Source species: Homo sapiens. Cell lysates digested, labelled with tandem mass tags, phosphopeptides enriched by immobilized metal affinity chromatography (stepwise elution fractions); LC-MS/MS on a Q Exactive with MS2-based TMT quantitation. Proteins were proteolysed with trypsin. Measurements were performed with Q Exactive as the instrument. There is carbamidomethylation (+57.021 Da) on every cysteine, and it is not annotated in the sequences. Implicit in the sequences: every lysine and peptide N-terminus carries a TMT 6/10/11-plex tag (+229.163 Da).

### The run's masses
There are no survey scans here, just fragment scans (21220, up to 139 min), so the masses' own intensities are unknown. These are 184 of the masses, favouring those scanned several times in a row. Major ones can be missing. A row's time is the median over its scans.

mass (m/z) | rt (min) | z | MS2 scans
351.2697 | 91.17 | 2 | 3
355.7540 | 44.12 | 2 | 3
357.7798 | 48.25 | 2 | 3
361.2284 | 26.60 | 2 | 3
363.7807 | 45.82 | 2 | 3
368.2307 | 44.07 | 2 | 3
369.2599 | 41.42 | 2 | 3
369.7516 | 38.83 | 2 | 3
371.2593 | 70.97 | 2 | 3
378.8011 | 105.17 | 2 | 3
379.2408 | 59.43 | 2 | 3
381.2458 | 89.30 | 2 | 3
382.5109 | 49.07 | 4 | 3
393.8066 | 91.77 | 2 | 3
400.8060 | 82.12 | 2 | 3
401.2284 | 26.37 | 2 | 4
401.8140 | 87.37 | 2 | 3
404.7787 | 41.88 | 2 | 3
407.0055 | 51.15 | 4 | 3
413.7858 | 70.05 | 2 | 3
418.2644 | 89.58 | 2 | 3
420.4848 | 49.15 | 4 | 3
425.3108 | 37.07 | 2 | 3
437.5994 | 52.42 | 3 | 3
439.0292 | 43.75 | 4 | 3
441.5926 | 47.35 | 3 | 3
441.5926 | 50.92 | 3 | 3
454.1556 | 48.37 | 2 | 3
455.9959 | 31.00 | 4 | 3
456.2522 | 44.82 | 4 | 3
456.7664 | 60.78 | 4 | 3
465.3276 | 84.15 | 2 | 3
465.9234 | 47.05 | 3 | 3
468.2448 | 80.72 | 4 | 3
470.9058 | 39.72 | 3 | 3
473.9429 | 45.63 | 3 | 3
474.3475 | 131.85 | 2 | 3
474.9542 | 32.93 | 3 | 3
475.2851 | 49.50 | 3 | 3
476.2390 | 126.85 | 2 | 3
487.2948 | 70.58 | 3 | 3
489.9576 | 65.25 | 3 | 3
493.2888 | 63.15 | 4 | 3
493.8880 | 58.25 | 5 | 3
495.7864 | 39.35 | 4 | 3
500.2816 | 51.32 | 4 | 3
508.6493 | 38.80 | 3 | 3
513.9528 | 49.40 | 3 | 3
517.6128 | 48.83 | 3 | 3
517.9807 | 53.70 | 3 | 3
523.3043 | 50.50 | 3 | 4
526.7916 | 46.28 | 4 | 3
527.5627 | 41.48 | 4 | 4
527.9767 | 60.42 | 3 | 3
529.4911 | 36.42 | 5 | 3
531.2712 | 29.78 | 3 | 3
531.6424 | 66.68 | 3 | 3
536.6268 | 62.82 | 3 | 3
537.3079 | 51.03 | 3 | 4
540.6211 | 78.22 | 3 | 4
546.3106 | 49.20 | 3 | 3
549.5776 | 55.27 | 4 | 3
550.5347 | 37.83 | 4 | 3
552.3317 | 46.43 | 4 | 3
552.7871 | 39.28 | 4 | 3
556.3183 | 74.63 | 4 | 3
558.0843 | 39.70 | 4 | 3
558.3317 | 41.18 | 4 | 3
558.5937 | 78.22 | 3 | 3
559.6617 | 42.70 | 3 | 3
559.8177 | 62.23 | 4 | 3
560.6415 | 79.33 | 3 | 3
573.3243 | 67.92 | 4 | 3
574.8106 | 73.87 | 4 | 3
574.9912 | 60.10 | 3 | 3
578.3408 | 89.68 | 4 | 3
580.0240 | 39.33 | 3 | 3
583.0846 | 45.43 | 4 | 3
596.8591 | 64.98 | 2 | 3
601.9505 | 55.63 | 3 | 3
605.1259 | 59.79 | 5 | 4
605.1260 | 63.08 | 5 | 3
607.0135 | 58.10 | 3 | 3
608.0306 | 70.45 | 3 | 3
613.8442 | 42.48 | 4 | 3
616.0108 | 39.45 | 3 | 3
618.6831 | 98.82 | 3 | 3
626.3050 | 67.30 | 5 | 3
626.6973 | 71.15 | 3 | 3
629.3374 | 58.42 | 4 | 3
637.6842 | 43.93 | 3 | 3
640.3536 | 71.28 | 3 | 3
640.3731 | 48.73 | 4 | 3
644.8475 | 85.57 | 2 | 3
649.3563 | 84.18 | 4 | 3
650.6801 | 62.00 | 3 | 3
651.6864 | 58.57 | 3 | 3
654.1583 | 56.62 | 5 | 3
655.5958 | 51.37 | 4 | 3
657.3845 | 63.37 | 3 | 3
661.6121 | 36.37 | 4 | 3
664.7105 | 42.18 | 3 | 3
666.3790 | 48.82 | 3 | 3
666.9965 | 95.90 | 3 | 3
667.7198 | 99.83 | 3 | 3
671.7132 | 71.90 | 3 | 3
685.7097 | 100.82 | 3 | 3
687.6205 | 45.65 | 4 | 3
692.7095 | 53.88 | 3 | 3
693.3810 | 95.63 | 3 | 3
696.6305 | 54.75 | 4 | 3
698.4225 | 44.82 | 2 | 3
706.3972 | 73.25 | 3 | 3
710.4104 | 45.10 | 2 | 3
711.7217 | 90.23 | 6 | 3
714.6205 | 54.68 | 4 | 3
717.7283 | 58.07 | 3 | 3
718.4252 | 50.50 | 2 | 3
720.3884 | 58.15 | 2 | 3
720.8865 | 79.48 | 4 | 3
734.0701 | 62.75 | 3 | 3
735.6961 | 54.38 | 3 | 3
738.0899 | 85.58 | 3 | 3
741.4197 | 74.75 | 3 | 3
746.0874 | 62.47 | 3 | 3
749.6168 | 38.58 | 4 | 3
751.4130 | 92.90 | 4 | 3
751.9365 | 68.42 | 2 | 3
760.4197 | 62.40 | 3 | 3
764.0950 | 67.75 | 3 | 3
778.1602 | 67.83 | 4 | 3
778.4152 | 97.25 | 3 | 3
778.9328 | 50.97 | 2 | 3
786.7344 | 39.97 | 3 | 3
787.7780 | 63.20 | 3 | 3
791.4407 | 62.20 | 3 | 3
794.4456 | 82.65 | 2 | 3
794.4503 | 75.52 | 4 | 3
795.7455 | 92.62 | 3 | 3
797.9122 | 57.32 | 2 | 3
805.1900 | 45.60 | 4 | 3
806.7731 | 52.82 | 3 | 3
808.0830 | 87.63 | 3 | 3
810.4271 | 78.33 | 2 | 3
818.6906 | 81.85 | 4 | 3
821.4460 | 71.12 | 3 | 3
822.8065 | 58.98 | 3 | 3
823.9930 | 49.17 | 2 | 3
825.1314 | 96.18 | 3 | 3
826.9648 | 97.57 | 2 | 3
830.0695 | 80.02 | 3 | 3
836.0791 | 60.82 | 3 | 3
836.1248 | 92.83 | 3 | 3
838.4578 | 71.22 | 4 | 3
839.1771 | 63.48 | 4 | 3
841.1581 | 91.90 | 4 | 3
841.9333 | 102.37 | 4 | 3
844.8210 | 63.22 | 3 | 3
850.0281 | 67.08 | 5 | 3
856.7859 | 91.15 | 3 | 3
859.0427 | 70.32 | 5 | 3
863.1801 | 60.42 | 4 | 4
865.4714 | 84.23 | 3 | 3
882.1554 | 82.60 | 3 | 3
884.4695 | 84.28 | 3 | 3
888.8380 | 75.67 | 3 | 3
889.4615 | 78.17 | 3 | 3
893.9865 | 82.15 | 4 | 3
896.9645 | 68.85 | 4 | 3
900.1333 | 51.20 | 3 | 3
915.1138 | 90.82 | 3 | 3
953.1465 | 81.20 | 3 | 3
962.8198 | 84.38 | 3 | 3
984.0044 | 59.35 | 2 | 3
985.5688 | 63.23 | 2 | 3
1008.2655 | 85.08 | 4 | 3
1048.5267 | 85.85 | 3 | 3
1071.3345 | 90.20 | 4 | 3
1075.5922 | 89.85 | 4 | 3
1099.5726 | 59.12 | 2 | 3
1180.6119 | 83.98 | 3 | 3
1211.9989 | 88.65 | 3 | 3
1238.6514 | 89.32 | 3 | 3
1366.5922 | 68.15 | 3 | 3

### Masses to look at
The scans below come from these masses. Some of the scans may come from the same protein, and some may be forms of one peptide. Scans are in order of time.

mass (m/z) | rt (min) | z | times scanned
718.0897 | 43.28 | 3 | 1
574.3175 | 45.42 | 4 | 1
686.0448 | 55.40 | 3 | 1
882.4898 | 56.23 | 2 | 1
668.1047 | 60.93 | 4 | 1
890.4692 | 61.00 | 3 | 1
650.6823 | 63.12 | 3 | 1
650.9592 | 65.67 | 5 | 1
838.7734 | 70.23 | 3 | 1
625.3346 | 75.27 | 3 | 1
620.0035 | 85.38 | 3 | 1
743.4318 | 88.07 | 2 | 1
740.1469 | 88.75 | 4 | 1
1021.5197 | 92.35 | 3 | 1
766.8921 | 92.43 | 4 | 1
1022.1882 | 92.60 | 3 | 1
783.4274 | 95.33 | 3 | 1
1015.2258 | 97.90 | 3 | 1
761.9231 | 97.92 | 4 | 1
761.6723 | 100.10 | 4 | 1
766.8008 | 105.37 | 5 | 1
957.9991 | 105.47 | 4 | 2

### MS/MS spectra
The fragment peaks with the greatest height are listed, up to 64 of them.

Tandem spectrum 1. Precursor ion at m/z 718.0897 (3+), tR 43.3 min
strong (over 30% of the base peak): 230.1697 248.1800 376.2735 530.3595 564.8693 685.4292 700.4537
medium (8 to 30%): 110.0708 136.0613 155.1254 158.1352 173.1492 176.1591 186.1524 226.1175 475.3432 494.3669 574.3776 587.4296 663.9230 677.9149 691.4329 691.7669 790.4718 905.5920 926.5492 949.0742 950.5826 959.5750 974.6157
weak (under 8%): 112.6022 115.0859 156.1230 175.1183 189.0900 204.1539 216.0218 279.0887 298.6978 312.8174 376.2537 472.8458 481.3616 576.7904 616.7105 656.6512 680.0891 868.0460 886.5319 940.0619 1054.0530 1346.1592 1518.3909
Peptide matches:
* KKDS[Phospho]PEPQVK (confident, 99%)
Source protein: Calmin (CLMN, Q96JQ2)
Fragment matches: 230.1697 is cleaved tag, 376.2735 is y1+, 472.8458 is b2++, 475.3432 is y2+, 530.3595 is b3++, 564.8693 is b4-H3PO4++, 587.4296 is b1+, 677.9149 is b6-H3PO4++, 685.4292 is precursor-H3PO4+++, 700.4537 is y4+, 790.4718 is b8-H3PO4++, 926.5492 is y6+

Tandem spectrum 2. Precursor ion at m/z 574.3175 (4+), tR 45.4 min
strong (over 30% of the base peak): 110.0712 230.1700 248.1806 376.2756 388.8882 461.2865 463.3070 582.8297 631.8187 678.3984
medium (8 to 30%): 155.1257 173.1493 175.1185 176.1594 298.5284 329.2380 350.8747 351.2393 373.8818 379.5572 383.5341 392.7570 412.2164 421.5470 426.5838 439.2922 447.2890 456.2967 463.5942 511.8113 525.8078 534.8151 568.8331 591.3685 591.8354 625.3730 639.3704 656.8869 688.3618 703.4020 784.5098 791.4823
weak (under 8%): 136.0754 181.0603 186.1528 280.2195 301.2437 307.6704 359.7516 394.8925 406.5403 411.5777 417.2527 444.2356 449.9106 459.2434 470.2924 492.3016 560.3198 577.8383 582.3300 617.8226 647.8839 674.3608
Peptide matches:
* KNT[Phospho]HENIQLSQSK (confident, 99%)
Source protein: Membrane-bound glycerophospholipid O-acyltransferase 2 (MBOAT2, Q6ZWT7)
Fragment matches: 110.0712 is immonium H, 230.1700 is cleaved tag, 351.2393 is b2++, 376.2756 is y1+, 383.5341 is b5+++, 392.7570 is b3-H3PO4++, 421.5470 is b6+++, 459.2434 is b7+++, 461.2865 is b4-H3PO4++, 463.3070 is y2+, 525.8078 is b5-H3PO4++, 582.8297 is b6-H3PO4++, 591.3685 is y3+, 631.8187 is b6++, 639.3704 is b7-H3PO4++, 678.3984 is y4+, 688.3618 is b7++, 703.4020 is b8-H3PO4++, 784.5098 is b3-H3PO4+, 791.4823 is y5+

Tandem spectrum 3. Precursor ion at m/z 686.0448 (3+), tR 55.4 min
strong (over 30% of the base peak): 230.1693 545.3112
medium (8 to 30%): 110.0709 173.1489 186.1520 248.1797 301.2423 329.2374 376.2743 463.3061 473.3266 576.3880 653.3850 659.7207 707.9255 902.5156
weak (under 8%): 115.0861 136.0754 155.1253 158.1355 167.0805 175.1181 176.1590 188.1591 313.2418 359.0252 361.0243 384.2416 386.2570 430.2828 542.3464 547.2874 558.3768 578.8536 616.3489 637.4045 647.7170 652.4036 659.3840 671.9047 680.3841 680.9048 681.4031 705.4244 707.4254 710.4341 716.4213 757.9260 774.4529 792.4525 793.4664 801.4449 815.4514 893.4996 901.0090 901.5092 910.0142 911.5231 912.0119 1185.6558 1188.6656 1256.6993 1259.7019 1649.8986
Peptide matches:
* VTDAPNKS[Phospho]EISK (confident, 99%)
Source protein: C-Jun-amino-terminal kinase-interacting protein 4 (SPAG9, O60271)
Fragment matches: 230.1693 is cleaved tag, 301.2423 is a1+, 329.2374 is b1+, 376.2743 is y1+, 430.2828 is b2+, 463.3061 is y2+, 545.3112 is b3+, 558.3768 is y3-H2O+, 576.3880 is y3+, 616.3489 is b4+, 653.3850 is precursor-H3PO4+++, 671.9047 is y8-H3PO4++, 707.4254 is y9-H3PO4++, 707.9255 is y9-H3PO4++ isotope, 774.4529 is y5-H3PO4+

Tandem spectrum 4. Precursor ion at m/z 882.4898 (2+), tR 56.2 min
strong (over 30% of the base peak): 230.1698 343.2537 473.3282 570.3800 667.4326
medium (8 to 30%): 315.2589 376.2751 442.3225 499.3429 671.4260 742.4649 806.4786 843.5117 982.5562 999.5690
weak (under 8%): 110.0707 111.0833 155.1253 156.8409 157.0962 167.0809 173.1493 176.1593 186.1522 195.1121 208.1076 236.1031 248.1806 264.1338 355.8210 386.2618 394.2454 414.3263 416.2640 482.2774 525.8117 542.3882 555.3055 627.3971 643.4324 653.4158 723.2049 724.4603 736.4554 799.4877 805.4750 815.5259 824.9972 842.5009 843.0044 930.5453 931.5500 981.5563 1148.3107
Peptide matches:
* LVGATATSS[Phospho]PPPK (confident, 98%)
Source protein: UAP56-interacting factor (FYTTD1, Q96QD9)
Fragment matches: 157.0962 is int. VG, 195.1121 is int. PP, 230.1698 is cleaved tag, 315.2589 is a1+, 343.2537 is b1+, 376.2751 is y1+, 414.3263 is a2+, 442.3225 is b2+, 473.3282 is y2+, 499.3429 is b3+, 542.3882 is a4+, 570.3800 is b4+, 643.4324 is a5+, 653.4158 is b5-H2O+, 667.4326 is y4+, 671.4260 is b5+, 724.4603 is b6-H2O+, 736.4554 is y5-H3PO4+, 742.4649 is b6+, 843.5117 is b7+, 930.5453 is b8+, 931.5500 is b8+ isotope, 999.5690 is b9-H3PO4+

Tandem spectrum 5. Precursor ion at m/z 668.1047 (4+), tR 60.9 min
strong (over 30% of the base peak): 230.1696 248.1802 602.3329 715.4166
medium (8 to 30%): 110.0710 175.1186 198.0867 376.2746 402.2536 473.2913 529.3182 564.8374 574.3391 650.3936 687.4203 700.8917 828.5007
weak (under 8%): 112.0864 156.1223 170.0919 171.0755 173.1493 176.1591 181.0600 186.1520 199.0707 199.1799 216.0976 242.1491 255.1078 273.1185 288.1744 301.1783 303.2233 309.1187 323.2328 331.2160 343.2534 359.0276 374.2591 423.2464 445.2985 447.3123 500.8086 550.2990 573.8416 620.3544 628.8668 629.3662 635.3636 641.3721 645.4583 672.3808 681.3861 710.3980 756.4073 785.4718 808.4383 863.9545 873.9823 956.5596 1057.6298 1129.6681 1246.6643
Peptide matches:
* TAAELLQSQGSQAGGS[Phospho]QTLKR (tentative, 50%)
* TAAELLQSQGSQAGGSQT[Phospho]LKR (tentative, 45%)
The site of the modification is ambiguous.
Source protein: Septin-6 (SEPTIN6, Q14141)
Fragment matches, taking the likeliest candidate: 112.0864 is immonium R-NH3, 175.1186 is y1+, 198.0867 is int. QS-H2O, 216.0976 is int. QS, 230.1696 is cleaved tag, 242.1491 is int. LQ, 255.1078 is int. SQG-H2O, 273.1185 is int. SQG, 303.2233 is a1+, 323.2328 is y3++, 331.2160 is b1+, 374.2591 is a2+, 402.2536 is b2+, 445.2985 is a3+, 473.2913 is b3+, 500.8086 is y7-H3PO4++, 529.3182 is y8-H3PO4++, 564.8374 is y9-H3PO4++, 574.3391 is a4+, 602.3329 is b4+, 628.8668 is y10-H3PO4++, 629.3662 is y10-H3PO4++ isotope, 645.4583 is y3+, 672.3808 is y11-H3PO4++, 687.4203 is a5+, 700.8917 is y12-H3PO4++, 715.4166 is b5+, 808.4383 is y14-H3PO4++, 828.5007 is b6+, 956.5596 is b7+, 1057.6298 is y8-H3PO4+

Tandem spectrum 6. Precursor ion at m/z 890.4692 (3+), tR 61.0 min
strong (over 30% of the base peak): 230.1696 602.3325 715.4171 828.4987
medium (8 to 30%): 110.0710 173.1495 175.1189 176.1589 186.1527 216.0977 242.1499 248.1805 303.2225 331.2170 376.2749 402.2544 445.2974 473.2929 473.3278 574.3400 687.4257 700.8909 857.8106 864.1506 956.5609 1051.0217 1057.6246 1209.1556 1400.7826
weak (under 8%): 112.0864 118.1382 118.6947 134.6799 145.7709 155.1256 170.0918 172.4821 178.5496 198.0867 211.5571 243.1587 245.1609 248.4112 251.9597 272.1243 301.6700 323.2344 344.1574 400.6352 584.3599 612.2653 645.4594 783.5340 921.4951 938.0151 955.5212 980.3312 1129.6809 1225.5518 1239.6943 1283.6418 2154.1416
Peptide matches:
* TAAELLQSQGSQAGGSQT[Phospho]LKR (tentative, 55%)
* TAAELLQSQGSQAGGS[Phospho]QTLKR (tentative, 45%)
The site of the modification is ambiguous.
Source protein: Septin-6 (SEPTIN6, Q14141)
Fragment matches, taking the likeliest candidate: 112.0864 is immonium R-NH3, 175.1189 is y1+, 198.0867 is int. QS-H2O, 216.0977 is int. QS, 230.1696 is cleaved tag, 242.1499 is int. LQ, 272.1243 is int. AAE, 303.2225 is a1+, 323.2344 is y3++, 331.2170 is b1+, 344.1574 is int. QSQ, 402.2544 is b2+, 445.2974 is a3+, 473.2929 is b3+, 574.3400 is a4+, 602.3325 is b4+, 645.4594 is y3+, 687.4257 is a5+, 700.8909 is y12-H3PO4++, 715.4171 is b5+, 828.4987 is b6+, 857.8106 is precursor-H3PO4+++, 956.5609 is b7+, 1057.6246 is y8-H3PO4+, 1400.7826 is y12-H3PO4+

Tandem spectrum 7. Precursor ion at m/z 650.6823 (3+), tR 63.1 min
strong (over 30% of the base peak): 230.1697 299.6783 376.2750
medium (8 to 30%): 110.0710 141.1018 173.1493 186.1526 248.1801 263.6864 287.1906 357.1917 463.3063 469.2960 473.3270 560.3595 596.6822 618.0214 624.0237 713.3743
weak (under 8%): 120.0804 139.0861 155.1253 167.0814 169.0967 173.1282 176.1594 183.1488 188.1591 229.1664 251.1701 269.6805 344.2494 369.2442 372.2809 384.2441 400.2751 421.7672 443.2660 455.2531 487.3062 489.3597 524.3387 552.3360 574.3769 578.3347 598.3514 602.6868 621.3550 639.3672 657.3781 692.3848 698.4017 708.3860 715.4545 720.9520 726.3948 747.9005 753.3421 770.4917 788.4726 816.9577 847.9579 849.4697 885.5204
Peptide matches:
* GIS[Phospho]PMNRPPLSDK (confident, 99%)
Source protein: UAP56-interacting factor (FYTTD1, Q96QD9)
Fragment matches: 230.1697 is cleaved tag, 287.1906 is b1+, 372.2809 is a2+, 376.2750 is y1+, 400.2751 is b2+, 443.2660 is y6++, 469.2960 is b3-H3PO4+, 578.3347 is y3+, 618.0214 is precursor-H3PO4+++, 692.3848 is y10++, 788.4726 is y5+, 885.5204 is y6+

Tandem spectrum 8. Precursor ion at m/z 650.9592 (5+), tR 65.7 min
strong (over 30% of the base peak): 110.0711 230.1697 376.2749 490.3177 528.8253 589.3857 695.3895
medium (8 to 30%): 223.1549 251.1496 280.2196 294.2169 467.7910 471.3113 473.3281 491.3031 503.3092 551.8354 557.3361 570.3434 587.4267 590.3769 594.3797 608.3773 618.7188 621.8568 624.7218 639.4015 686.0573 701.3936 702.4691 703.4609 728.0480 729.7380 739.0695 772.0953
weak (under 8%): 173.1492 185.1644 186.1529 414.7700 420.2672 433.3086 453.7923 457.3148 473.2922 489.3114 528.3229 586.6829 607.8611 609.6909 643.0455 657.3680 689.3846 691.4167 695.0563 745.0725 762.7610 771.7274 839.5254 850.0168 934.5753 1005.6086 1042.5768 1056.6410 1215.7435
Peptide matches: unidentified

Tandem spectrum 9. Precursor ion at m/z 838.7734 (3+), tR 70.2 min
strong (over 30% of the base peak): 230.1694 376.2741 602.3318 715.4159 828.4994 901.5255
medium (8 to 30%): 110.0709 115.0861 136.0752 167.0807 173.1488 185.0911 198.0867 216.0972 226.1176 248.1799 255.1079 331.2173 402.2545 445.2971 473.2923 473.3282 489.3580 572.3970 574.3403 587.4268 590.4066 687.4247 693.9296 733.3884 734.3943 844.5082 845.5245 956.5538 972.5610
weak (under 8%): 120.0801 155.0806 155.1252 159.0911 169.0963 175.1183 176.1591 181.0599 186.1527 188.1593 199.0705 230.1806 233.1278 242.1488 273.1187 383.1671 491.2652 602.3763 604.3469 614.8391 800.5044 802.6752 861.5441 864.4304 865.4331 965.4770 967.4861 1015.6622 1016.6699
Peptide matches:
* TAAELLQSQGSQAGGS[Phospho]QTLK as its M+1 isotope (leaning, 80%)
* TAAELLQSQGSQAGGSQT[Phospho]LK as its M+1 isotope (doubtful, 20%)
The site of the modification is ambiguous.
Source protein: Septin-6 (SEPTIN6, Q14141)
Fragment matches, taking the likeliest candidate: 198.0867 is int. QS-H2O, 216.0972 is int. QS, 230.1694 is cleaved tag, 242.1488 is int. LQ, 255.1079 is int. SQG-H2O, 273.1187 is int. SQG, 331.2173 is b1+, 376.2741 is y1+, 402.2545 is b2+, 445.2971 is a3+, 473.2923 is b3+, 489.3580 is y2+, 572.3970 is y3-H2O+, 574.3403 is a4+, 590.4066 is y3+, 602.3318 is b4+, 687.4247 is a5+, 715.4159 is b5+, 800.5044 is a6+, 828.4994 is b6+, 844.5082 is y6-H3PO4+, 901.5255 is y7-H3PO4+, 956.5538 is b7+, 972.5610 is y8-H3PO4+

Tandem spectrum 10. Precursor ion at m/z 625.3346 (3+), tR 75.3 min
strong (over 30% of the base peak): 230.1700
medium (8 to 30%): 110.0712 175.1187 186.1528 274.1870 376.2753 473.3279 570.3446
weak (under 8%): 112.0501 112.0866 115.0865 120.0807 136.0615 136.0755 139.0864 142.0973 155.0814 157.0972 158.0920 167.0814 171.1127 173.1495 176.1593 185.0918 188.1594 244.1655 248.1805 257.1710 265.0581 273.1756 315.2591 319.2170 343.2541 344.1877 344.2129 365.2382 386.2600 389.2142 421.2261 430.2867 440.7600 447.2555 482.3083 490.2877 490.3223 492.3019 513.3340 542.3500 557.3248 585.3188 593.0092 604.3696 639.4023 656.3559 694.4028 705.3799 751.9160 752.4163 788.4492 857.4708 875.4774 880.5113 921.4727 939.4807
Peptide matches:
* IM[Oxidation]NTFSVVPS[Phospho]PK (fairly confident, 95%)
Source protein: Tubulin beta chain (TUBB, P07437) (or a close relative)
Fragment matches: 120.0807 is immonium F, 230.1700 is cleaved tag, 315.2591 is a1+, 343.2541 is b1+, 376.2753 is y1+, 473.3279 is y2+, 490.2877 is b2+, 542.3500 is y3-H3PO4+, 639.4023 is y4-H3PO4+, 705.3799 is b4+, 788.4492 is b5-CH4SO+, 875.4774 is b6-CH4SO+, 921.4727 is b6-H2O+, 939.4807 is b6+

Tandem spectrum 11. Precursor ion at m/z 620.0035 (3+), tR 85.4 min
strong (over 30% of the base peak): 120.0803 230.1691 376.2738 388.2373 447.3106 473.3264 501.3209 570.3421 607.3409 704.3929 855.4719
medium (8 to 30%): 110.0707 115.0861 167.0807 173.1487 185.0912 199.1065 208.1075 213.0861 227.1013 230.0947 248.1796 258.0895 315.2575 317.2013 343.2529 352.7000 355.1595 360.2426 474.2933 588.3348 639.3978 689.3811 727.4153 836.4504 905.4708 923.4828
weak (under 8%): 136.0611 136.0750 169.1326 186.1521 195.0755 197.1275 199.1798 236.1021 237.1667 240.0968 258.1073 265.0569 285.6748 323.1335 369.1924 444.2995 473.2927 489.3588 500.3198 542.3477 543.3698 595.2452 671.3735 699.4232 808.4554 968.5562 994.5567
Relative to scan 10, this peptide measures about 15.99 Da lighter. The peaks in common include scan 10's b1+, y1+ and y2+. Shifted by that mass: that scan's b2+ to 474.2933, b4+ to 689.3811, b6+ to 923.4828.
Peptide matches:
* IMNTFSVVPS[Phospho]PK (confident, 98%)
Source protein: Tubulin beta chain (TUBB, P07437) (or a close relative)
Fragment matches: 120.0803 is immonium F, 230.1691 is cleaved tag, 237.1667 is y2++, 315.2575 is a1+, 343.2529 is b1+, 369.1924 is y4++, 376.2738 is y1+, 473.3264 is y2+, 474.2933 is b2+, 542.3477 is y3-H3PO4+, 588.3348 is b3+, 639.3978 is y4-H3PO4+, 671.3735 is b4-H2O+, 689.3811 is b4+, 808.4554 is a5+, 836.4504 is b5+, 905.4708 is b6-H2O+, 923.4828 is b6+

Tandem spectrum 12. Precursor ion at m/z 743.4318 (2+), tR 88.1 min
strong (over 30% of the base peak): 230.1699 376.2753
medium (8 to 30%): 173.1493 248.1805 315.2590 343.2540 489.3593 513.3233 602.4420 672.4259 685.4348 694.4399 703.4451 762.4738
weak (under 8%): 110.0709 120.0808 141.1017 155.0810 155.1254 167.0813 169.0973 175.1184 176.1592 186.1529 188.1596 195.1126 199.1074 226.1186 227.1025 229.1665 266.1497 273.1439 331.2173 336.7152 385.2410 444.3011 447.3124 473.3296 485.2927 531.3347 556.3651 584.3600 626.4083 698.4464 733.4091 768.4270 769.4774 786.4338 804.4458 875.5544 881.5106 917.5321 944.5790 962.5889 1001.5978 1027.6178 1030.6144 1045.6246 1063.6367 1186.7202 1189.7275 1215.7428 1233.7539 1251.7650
Peptide matches:
* ITS[Phospho]LCLLK (confident, 98%)
Source protein: Centrosomal protein of 192 kDa (CEP192, Q8TEP8)
Fragment matches: 230.1699 is cleaved tag, 315.2590 is a1+, 343.2540 is b1+, 376.2753 is y1+, 444.3011 is b2+, 489.3593 is y2+, 513.3233 is b3-H3PO4+, 602.4420 is y3+, 626.4083 is b4-H3PO4+, 694.4399 is precursor-H3PO4++, 762.4738 is y4+, 786.4338 is b5-H3PO4+, 875.5544 is y5+, 944.5790 is y6-H3PO4+, 1045.6246 is y7-H3PO4+

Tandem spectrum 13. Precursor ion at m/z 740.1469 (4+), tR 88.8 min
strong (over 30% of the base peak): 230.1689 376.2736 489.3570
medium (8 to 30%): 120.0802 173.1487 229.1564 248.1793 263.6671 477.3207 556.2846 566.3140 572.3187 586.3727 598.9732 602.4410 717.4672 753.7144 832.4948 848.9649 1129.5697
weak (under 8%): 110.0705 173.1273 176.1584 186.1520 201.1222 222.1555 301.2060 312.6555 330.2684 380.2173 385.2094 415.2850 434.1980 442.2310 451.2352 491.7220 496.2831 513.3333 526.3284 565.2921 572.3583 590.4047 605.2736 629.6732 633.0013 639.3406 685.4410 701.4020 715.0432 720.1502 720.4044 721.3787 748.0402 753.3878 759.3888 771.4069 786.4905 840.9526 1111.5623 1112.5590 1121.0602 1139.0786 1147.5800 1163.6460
Peptide matches:
* ARS[Phospho]NENLDKIDMSLDDIIK (confident, 99%)
Source protein: UAP56-interacting factor (FYTTD1, Q96QD9)
Fragment matches: 173.1273 is int. SL-CO, 201.1222 is int. SL, 229.1564 is b2++, 230.1689 is cleaved tag, 263.6671 is b3-H3PO4++, 301.2060 is b1+, 312.6555 is b3++, 376.2736 is y1+, 385.2094 is b5-H3PO4++, 434.1980 is b5++, 442.2310 is b6-H3PO4++, 489.3570 is y2+, 526.3284 is b3-H3PO4+, 556.2846 is b8-H3PO4++, 586.3727 is int. LDK, 598.9732 is b11+++, 602.4410 is y3+, 605.2736 is b8++, 701.4020 is int. DKID, 717.4672 is y4+, 832.4948 is y5+, 848.9649 is b11-H3PO4++, 1111.5623 is b8-H3PO4+, 1112.5590 is b8-H3PO4+ isotope, 1129.5697 is b16-H3PO4++, 1163.6460 is y8+

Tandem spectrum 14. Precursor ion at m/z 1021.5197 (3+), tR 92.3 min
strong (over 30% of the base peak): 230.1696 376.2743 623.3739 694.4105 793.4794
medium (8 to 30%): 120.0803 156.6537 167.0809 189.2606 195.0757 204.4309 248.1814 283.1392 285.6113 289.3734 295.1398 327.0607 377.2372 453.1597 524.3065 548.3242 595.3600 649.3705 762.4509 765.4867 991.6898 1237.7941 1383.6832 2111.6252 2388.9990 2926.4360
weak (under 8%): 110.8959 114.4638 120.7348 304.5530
Peptide matches:
* FFVAVPGQVIS[Phospho]PQSSSSGTDLTGDK (leaning, 80%)
Source protein: C-Jun-amino-terminal kinase-interacting protein 4 (SPAG9, O60271), if the peptide is right
Fragment matches: 120.0803 is immonium F, 230.1696 is cleaved tag, 283.1392 is int. PGQ, 376.2743 is y1+, 377.2372 is b1+, 524.3065 is b2+, 548.3242 is y3+, 623.3739 is b3+, 649.3705 is y4+, 694.4105 is b4+, 762.4509 is y5+, 765.4867 is a5+, 793.4794 is b5+, 1383.6832 is y12+

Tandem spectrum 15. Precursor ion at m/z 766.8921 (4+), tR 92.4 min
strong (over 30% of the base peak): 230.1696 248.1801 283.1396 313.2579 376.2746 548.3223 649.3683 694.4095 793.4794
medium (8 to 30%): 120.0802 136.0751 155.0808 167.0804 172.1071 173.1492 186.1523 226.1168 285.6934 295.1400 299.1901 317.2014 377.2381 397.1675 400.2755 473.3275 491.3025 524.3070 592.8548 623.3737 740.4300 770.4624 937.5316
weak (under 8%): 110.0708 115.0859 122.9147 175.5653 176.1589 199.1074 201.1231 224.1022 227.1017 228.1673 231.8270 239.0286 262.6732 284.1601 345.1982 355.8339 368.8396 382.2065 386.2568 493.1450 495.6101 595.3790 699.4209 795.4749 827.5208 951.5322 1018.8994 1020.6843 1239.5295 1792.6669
Peptide matches:
* FFVAVPGQVIS[Phospho]PQSSSSGTDLTGDK as its M+2 isotope (tentative, 50%)
* FFVAVPGQVISPQS[Phospho]SSSGTDLTGDK as its M+2 isotope (doubtful, 5%)
* FFVAVPGQVISPQSSS[Phospho]SGTDLTGDK as its M+2 isotope (doubtful, 5%)
* FFVAVPGQVISPQSS[Phospho]SSGTDLTGDK as its M+2 isotope (doubtful, 5%)
The site of the modification is ambiguous.
Source protein: C-Jun-amino-terminal kinase-interacting protein 4 (SPAG9, O60271), if the peptide is right
Fragment matches, taking the likeliest candidate: 120.0802 is immonium F, 230.1696 is cleaved tag, 283.1396 is int. PGQ, 376.2746 is y1+, 377.2381 is b1+, 382.2065 is int. VPGQ, 491.3025 is y2+, 524.3070 is b2+, 548.3223 is y3+, 595.3790 is a3+, 623.3737 is b3+, 649.3683 is y4+, 694.4095 is b4+, 793.4794 is b5+

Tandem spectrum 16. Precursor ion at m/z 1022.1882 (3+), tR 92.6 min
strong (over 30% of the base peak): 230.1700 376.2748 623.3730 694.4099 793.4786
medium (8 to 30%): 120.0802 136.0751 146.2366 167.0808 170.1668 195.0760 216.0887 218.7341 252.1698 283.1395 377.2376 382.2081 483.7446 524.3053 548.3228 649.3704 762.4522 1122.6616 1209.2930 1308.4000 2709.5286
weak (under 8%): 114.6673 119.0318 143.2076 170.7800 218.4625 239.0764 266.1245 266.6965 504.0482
Peptide matches:
* FFVAVPGQVIS[Phospho]PQSSSSGTDLTGDK as its M+2 isotope (tentative, 40%)
* FFVAVPGQVISPQSSS[Phospho]SGTDLTGDK as its M+2 isotope (doubtful, 10%)
* FFVAVPGQVISPQSSSS[Phospho]GTDLTGDK as its M+2 isotope (doubtful, 10%)
* FFVAVPGQVISPQSS[Phospho]SSGTDLTGDK as its M+2 isotope (doubtful, 10%)
The site of the modification is ambiguous.
Source protein: C-Jun-amino-terminal kinase-interacting protein 4 (SPAG9, O60271), if the peptide is right
Fragment matches, taking the likeliest candidate: 120.0802 is immonium F, 230.1700 is cleaved tag, 283.1395 is int. PGQ, 376.2748 is y1+, 377.2376 is b1+, 382.2081 is int. VPGQ, 524.3053 is b2+, 548.3228 is y3+, 623.3730 is b3+, 649.3704 is y4+, 694.4099 is b4+, 762.4522 is y5+, 793.4786 is b5+

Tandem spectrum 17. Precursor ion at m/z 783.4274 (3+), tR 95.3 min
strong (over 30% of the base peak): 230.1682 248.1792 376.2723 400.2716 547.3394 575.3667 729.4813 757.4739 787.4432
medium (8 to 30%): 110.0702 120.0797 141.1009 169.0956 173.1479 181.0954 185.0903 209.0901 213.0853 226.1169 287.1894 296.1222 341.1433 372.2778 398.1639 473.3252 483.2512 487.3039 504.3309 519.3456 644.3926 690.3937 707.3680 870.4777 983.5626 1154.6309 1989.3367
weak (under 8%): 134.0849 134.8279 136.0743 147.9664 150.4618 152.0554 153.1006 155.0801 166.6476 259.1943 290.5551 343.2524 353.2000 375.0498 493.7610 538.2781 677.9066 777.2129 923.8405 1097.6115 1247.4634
Peptide matches:
* GIFPLPAGDGLLT[Phospho]PDAQK (confident, 99%)
Source protein: C-Jun-amino-terminal kinase-interacting protein 4 (SPAG9, O60271)
Fragment matches: 120.0797 is immonium F, 141.1009 is int. PA-CO, 169.0956 is int. PA, 185.0903 is int. PD-CO, 213.0853 is int. PD, 226.1169 is int. PAG, 230.1682 is cleaved tag, 259.1943 is a1+, 287.1894 is b1+, 341.1433 is int. PAGD, 372.2778 is a2+, 376.2723 is y1+, 398.1639 is int. PAGDG, 400.2716 is b2+, 487.3039 is y2-NH3+, 504.3309 is y2+, 519.3456 is a3+, 547.3394 is b3+, 575.3667 is y3+, 644.3926 is b4+, 690.3937 is y4+, 729.4813 is a5+, 757.4739 is b5+, 787.4432 is y5+, 870.4777 is y6-H3PO4+, 983.5626 is y7-H3PO4+, 1097.6115 is b9+, 1154.6309 is b10+

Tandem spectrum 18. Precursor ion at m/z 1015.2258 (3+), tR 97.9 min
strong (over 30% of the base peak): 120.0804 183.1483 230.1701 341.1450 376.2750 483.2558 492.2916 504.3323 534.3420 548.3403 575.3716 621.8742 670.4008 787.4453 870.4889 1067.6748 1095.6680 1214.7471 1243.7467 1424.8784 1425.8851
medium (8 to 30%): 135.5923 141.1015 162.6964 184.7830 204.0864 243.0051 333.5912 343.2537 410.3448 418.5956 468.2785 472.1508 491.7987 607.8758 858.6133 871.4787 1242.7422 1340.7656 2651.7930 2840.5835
Relative to scan 17, the neutral mass is about 695.40 Da heavier. Recurring here: that scan's y1+, y2+, y3+ and y5+. Shifted by that mass: that scan's b2+ to 1095.6680 (b8+ here), b3+ to 1242.7422 (b9+ here).
Peptide matches:
* ERPISLGIFPLPAGDGLLT[Phospho]PDAQK (fairly confident, 90%)
Source protein: C-Jun-amino-terminal kinase-interacting protein 4 (SPAG9, O60271)
Fragment matches: 120.0804 is immonium F, 230.1701 is cleaved tag, 341.1450 is int. PAGD, 376.2750 is y1+, 468.2785 is int. PISLG, 491.7987 is b7++, 492.2916 is y7-H3PO4++, 504.3323 is y2+, 548.3403 is b8++, 575.3716 is y3+, 621.8742 is b9++, 670.4008 is b10++, 787.4453 is y5+, 870.4889 is y6-H3PO4+, 1067.6748 is a8+, 1095.6680 is b8+, 1214.7471 is a9+, 1242.7422 is b9+

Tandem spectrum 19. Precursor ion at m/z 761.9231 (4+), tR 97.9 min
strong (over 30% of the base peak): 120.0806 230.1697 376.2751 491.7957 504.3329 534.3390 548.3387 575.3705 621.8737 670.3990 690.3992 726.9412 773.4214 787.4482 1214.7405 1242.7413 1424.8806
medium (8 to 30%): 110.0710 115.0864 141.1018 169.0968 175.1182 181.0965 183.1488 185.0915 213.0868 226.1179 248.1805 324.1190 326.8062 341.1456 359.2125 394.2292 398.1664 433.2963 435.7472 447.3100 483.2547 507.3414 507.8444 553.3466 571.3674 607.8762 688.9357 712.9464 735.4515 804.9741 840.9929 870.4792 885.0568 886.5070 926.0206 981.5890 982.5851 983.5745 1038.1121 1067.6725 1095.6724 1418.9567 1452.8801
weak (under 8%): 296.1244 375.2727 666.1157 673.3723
Peptide matches:
* ERPISLGIFPLPAGDGLLT[Phospho]PDAQK as its M+1 isotope (confident, 99%)
Source protein: C-Jun-amino-terminal kinase-interacting protein 4 (SPAG9, O60271)
Fragment matches: 120.0806 is immonium F, 141.1018 is int. PA-CO, 169.0968 is int. PA, 185.0915 is int. PD-CO, 213.0868 is int. PD, 226.1179 is int. PAG, 230.1697 is cleaved tag, 341.1456 is int. PAGD, 359.2125 is b1+, 376.2751 is y1+, 394.2292 is y5++, 398.1664 is int. PAGDG, 435.7472 is y6-H3PO4++, 491.7957 is b7++, 504.3329 is y2+, 548.3387 is b8++, 575.3705 is y3+, 621.8737 is b9++, 670.3990 is b10++, 673.3723 is y4-NH3+, 690.3992 is y4+, 726.9412 is b11++, 787.4482 is y5+, 870.4792 is y6-H3PO4+, 926.0206 is y16-H3PO4++, 982.5851 is b7+, 983.5745 is y7-H3PO4+, 1067.6725 is a8+, 1095.6724 is b8+, 1214.7405 is a9+, 1242.7413 is b9+, 1424.8806 is a11+, 1452.8801 is b11+

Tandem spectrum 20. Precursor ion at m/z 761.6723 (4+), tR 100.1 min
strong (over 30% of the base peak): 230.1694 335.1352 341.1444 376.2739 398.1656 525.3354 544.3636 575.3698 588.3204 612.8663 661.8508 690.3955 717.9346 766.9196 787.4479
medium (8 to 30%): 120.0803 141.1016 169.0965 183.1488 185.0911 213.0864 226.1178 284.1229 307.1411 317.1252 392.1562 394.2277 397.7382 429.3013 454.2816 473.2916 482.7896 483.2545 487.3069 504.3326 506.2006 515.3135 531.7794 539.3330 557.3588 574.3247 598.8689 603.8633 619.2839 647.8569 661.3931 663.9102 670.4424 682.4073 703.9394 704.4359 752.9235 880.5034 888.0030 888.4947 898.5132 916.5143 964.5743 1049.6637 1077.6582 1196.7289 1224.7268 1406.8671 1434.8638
Same neutral mass as scan 18, at another charge, but 2 min later. A modification may sit on another residue here, which would move the fragments between the two sites. The peaks in common include that scan's y1+, y2+, y3+ and y5+.
Peptide matches:
* ERPIS[Phospho]LGIFPLPAGDGLLTPDAQK (confident, 99%)
Source protein: C-Jun-amino-terminal kinase-interacting protein 4 (SPAG9, O60271)
Fragment matches: 120.0803 is immonium F, 141.1016 is int. PA-CO, 169.0965 is int. PA, 185.0911 is int. PD-CO, 213.0864 is int. PD, 226.1178 is int. PAG, 230.1694 is cleaved tag, 284.1229 is int. PDA, 341.1444 is int. PAGD, 376.2739 is y1+, 394.2277 is y5++, 397.7382 is b5-H3PO4++, 398.1656 is int. PAGDG, 454.2816 is b6-H3PO4++, 482.7896 is b7-H3PO4++, 487.3069 is y2-NH3+, 504.3326 is y2+, 515.3135 is b2+, 531.7794 is b7++, 539.3330 is b8-H3PO4++, 557.3588 is y3-H2O+, 575.3698 is y3+, 588.3204 is b8++, 612.8663 is b9-H3PO4++, 661.3931 is b10-H3PO4++, 661.8508 is b9++, 690.3955 is y4+, 717.9346 is b11-H3PO4++, 766.9196 is b11++, 787.4479 is y5+, 888.0030 is b15-H3PO4++, 888.4947 is y6+, 916.5143 is b16-H3PO4++, 964.5743 is b7-H3PO4+, 1077.6582 is b8-H3PO4+, 1224.7268 is b9-H3PO4+, 1434.8638 is b11-H3PO4+

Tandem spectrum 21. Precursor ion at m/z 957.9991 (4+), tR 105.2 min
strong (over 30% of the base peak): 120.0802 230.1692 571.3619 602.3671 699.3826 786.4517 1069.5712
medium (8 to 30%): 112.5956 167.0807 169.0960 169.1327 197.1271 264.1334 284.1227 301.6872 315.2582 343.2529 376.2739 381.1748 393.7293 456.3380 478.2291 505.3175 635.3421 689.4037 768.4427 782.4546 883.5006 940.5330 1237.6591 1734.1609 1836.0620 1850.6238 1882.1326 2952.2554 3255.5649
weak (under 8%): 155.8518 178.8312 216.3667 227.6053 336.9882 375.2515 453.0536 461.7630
Peptide matches:
* ILDPNTGEPAPVLSS[Phospho]PPPADVSTFLAFPSPEK (tentative, 55%)
* ILDPNTGEPAPVLS[Phospho]SPPPADVSTFLAFPSPEK (doubtful, 15%)
* ILDPNTGEPAPVLSSPPPADVS[Phospho]TFLAFPSPEK (doubtful, 10%)
* ILDPNTGEPAPVLSSPPPADVST[Phospho]FLAFPSPEK (doubtful, 10%)
The site of the modification is ambiguous.
Source protein: Ran GTPase-activating protein 1 (RANGAP1, P46060)
Fragment matches, taking the likeliest candidate: 120.0802 is immonium F, 169.0960 is int. PA, 169.1327 is int. PV-CO, 197.1271 is int. PV, 230.1692 is cleaved tag, 284.1227 is int. GEP, 301.6872 is y3++, 315.2582 is a1+, 343.2529 is b1+, 376.2739 is y1+, 381.1748 is int. PPAD, 393.7293 is y5++, 456.3380 is b2+, 478.2291 is int. PPPAD, 505.3175 is y2+, 571.3619 is b3+, 602.3671 is y3+, 689.4037 is y4+, 768.4427 is y5-H2O+, 782.4546 is b5+, 786.4517 is y5+, 883.5006 is b6+, 940.5330 is b7+, 1069.5712 is b8+, 1237.6591 is b10+

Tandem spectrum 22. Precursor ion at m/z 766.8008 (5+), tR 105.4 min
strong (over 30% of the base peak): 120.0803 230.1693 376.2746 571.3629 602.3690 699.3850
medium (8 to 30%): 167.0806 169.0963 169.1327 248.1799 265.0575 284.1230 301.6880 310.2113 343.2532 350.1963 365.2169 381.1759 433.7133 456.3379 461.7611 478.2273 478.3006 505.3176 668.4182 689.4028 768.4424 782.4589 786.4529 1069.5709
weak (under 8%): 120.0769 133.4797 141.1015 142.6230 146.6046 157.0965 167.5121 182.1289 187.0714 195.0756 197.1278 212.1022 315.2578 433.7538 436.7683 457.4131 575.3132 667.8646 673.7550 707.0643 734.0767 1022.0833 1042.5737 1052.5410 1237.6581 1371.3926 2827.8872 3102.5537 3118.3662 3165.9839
Peptide matches:
* ILDPNTGEPAPVLSS[Phospho]PPPADVSTFLAFPSPEK as its M+1 isotope (tentative, 55%)
* ILDPNTGEPAPVLS[Phospho]SPPPADVSTFLAFPSPEK as its M+1 isotope (doubtful, 15%)
* ILDPNTGEPAPVLSSPPPADVS[Phospho]TFLAFPSPEK as its M+1 isotope (doubtful, 10%)
* ILDPNTGEPAPVLSSPPPADVST[Phospho]FLAFPSPEK as its M+1 isotope (doubtful, 10%)
The site of the modification is ambiguous.
Source protein: Ran GTPase-activating protein 1 (RANGAP1, P46060)
Fragment matches, taking the likeliest candidate: 120.0803 is immonium F, 141.1015 is int. PA-CO, 169.0963 is int. PA, 169.1327 is int. PV-CO, 187.0714 is int. GE, 197.1278 is int. PV, 212.1022 is int. PN, 230.1693 is cleaved tag, 265.0575 is int. S[Phospho]P, 284.1230 is int. GEP, 301.6880 is y3++, 310.2113 is int. PVL, 315.2578 is a1+, 343.2532 is b1+, 365.2169 is int. PAPV, 376.2746 is y1+, 381.1759 is int. PPAD, 456.3379 is b2+, 478.2273 is int. PPPAD, 478.3006 is int. PAPVL, 505.3176 is y2+, 571.3629 is b3+, 602.3690 is y3+, 668.4182 is b4+, 689.4028 is y4+, 768.4424 is y5-H2O+, 782.4589 is b5+, 786.4529 is y5+, 1052.5410 is b8-NH3+, 1069.5709 is b8+, 1237.6581 is b10+

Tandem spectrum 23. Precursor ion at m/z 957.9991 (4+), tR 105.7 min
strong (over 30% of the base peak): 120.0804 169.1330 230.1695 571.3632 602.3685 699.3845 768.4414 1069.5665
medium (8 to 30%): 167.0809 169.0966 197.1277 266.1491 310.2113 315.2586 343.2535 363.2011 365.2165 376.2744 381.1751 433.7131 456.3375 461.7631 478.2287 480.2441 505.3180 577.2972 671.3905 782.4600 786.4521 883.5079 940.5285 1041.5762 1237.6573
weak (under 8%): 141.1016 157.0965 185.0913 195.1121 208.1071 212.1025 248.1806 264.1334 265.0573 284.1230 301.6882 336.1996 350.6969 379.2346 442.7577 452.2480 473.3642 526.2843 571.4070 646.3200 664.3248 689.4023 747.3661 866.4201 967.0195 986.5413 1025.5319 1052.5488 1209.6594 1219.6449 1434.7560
Peptide matches:
* ILDPNTGEPAPVLSSPPPADVSTFLAFPS[Phospho]PEK (fairly confident, 90%)
Source protein: Ran GTPase-activating protein 1 (RANGAP1, P46060)
Fragment matches: 120.0804 is immonium F, 141.1016 is int. PA-CO, 157.0965 is int. SP-CO, 167.0809 is int. SP-H2O, 169.0966 is int. PA, 169.1330 is int. PV-CO, 185.0913 is int. SP, 195.1121 is int. PP, 197.1277 is int. PV, 212.1025 is int. PN, 230.1695 is cleaved tag, 265.0573 is int. PS[Phospho], 266.1491 is int. PAP, 284.1230 is int. GEP, 301.6882 is y3++, 310.2113 is int. PVL, 315.2586 is a1+, 336.1996 is y4-H3PO4++, 343.2535 is b1+, 363.2011 is int. PPPA, 365.2165 is int. PAPV, 376.2744 is y1+, 381.1751 is int. PPAD, 433.7131 is y5++, 456.3375 is b2+, 478.2287 is int. PPPAD, 480.2441 is int. PPADV, 505.3180 is y2+, 571.3632 is b3+, 577.2972 is int. PPPADV, 602.3685 is y3+, 664.3248 is y9-NH3++, 671.3905 is y4-H3PO4+, 768.4414 is y5-H3PO4+, 782.4600 is b5+, 866.4201 is y5+, 883.5079 is b6+, 940.5285 is b7+, 986.5413 is y7-H3PO4+, 1041.5762 is a8+, 1052.5488 is b8-NH3+, 1069.5665 is b8+, 1209.6594 is a10+, 1219.6449 is b10-H2O+, 1237.6573 is b10+

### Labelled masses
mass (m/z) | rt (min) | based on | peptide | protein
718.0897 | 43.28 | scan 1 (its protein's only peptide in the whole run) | KKDS[Phospho]PEPQVK | CLMN (rests on one peptide)
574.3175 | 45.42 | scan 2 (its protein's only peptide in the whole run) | KNT[Phospho]HENIQLSQSK | MBOAT2 (rests on one peptide)
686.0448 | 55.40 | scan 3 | VTDAPNKS[Phospho]EISK | SPAG9
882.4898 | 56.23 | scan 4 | LVGATATSS[Phospho]PPPK | FYTTD1
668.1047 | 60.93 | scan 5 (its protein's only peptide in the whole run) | TAAELLQSQGSQAGGS[Phospho]QTLKR (site uncertain) | SEPTIN6 (rests on one peptide)
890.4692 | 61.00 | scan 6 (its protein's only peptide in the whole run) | TAAELLQSQGSQAGGSQT[Phospho]LKR (site uncertain) | SEPTIN6 (rests on one peptide)
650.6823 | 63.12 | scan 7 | GIS[Phospho]PMNRPPLSDK | FYTTD1
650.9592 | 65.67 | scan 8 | no label | -
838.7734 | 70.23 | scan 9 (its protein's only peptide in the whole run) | TAAELLQSQGSQAGGS[Phospho]QTLK as its M+1 isotope (site uncertain) | SEPTIN6 (rests on one peptide)
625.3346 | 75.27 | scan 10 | IM[Oxidation]NTFSVVPS[Phospho]PK | TUBB (or a close relative)
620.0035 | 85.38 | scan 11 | IMNTFSVVPS[Phospho]PK | TUBB (or a close relative)
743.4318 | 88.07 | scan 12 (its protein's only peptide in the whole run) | ITS[Phospho]LCLLK | CEP192 (rests on one peptide)
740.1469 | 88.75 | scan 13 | ARS[Phospho]NENLDKIDMSLDDIIK | FYTTD1
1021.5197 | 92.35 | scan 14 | FFVAVPGQVIS[Phospho]PQSSSSGTDLTGDK (uncertain) | SPAG9, if the peptide is right
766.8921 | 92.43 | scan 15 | FFVAVPGQVIS[Phospho]PQSSSSGTDLTGDK as its M+2 isotope (uncertain) | SPAG9, if the peptide is right
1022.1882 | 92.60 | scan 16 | FFVAVPGQVIS[Phospho]PQSSSSGTDLTGDK as its M+2 isotope (only a guess) | SPAG9, if the peptide is right
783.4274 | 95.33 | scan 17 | GIFPLPAGDGLLT[Phospho]PDAQK | SPAG9
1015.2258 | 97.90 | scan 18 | ERPISLGIFPLPAGDGLLT[Phospho]PDAQK | SPAG9
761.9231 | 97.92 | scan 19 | ERPISLGIFPLPAGDGLLT[Phospho]PDAQK as its M+1 isotope | SPAG9
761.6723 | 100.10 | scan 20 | ERPIS[Phospho]LGIFPLPAGDGLLTPDAQK | SPAG9
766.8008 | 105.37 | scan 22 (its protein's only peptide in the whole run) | ILDPNTGEPAPVLSS[Phospho]PPPADVSTFLAFPSPEK as its M+1 isotope (site uncertain) | RANGAP1 (rests on one peptide)
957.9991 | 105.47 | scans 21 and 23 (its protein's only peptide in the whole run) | ILDPNTGEPAPVLSSPPPADVSTFLAFPS[Phospho]PEK | RANGAP1 (rests on one peptide)

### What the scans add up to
- Scans 3, 17, 18, 19 and 20: 3 peptides of C-Jun-amino-terminal kinase-interacting protein 4 (SPAG9, O60271). These scans cover residues 199-222 and 304-315 of its 1321 residues. Scans 14, 15 and 16 may belong here too.
- Scans 4, 7 and 13: 3 peptides of UAP56-interacting factor (FYTTD1, Q96QD9). These scans cover residues 8-39 and 116-128 of its 318 residues.
- Scans 5, 6 and 9: 2 peptides of Septin-6 (SEPTIN6, Q14141). These scans cover residues 401-421 of its 434 residues.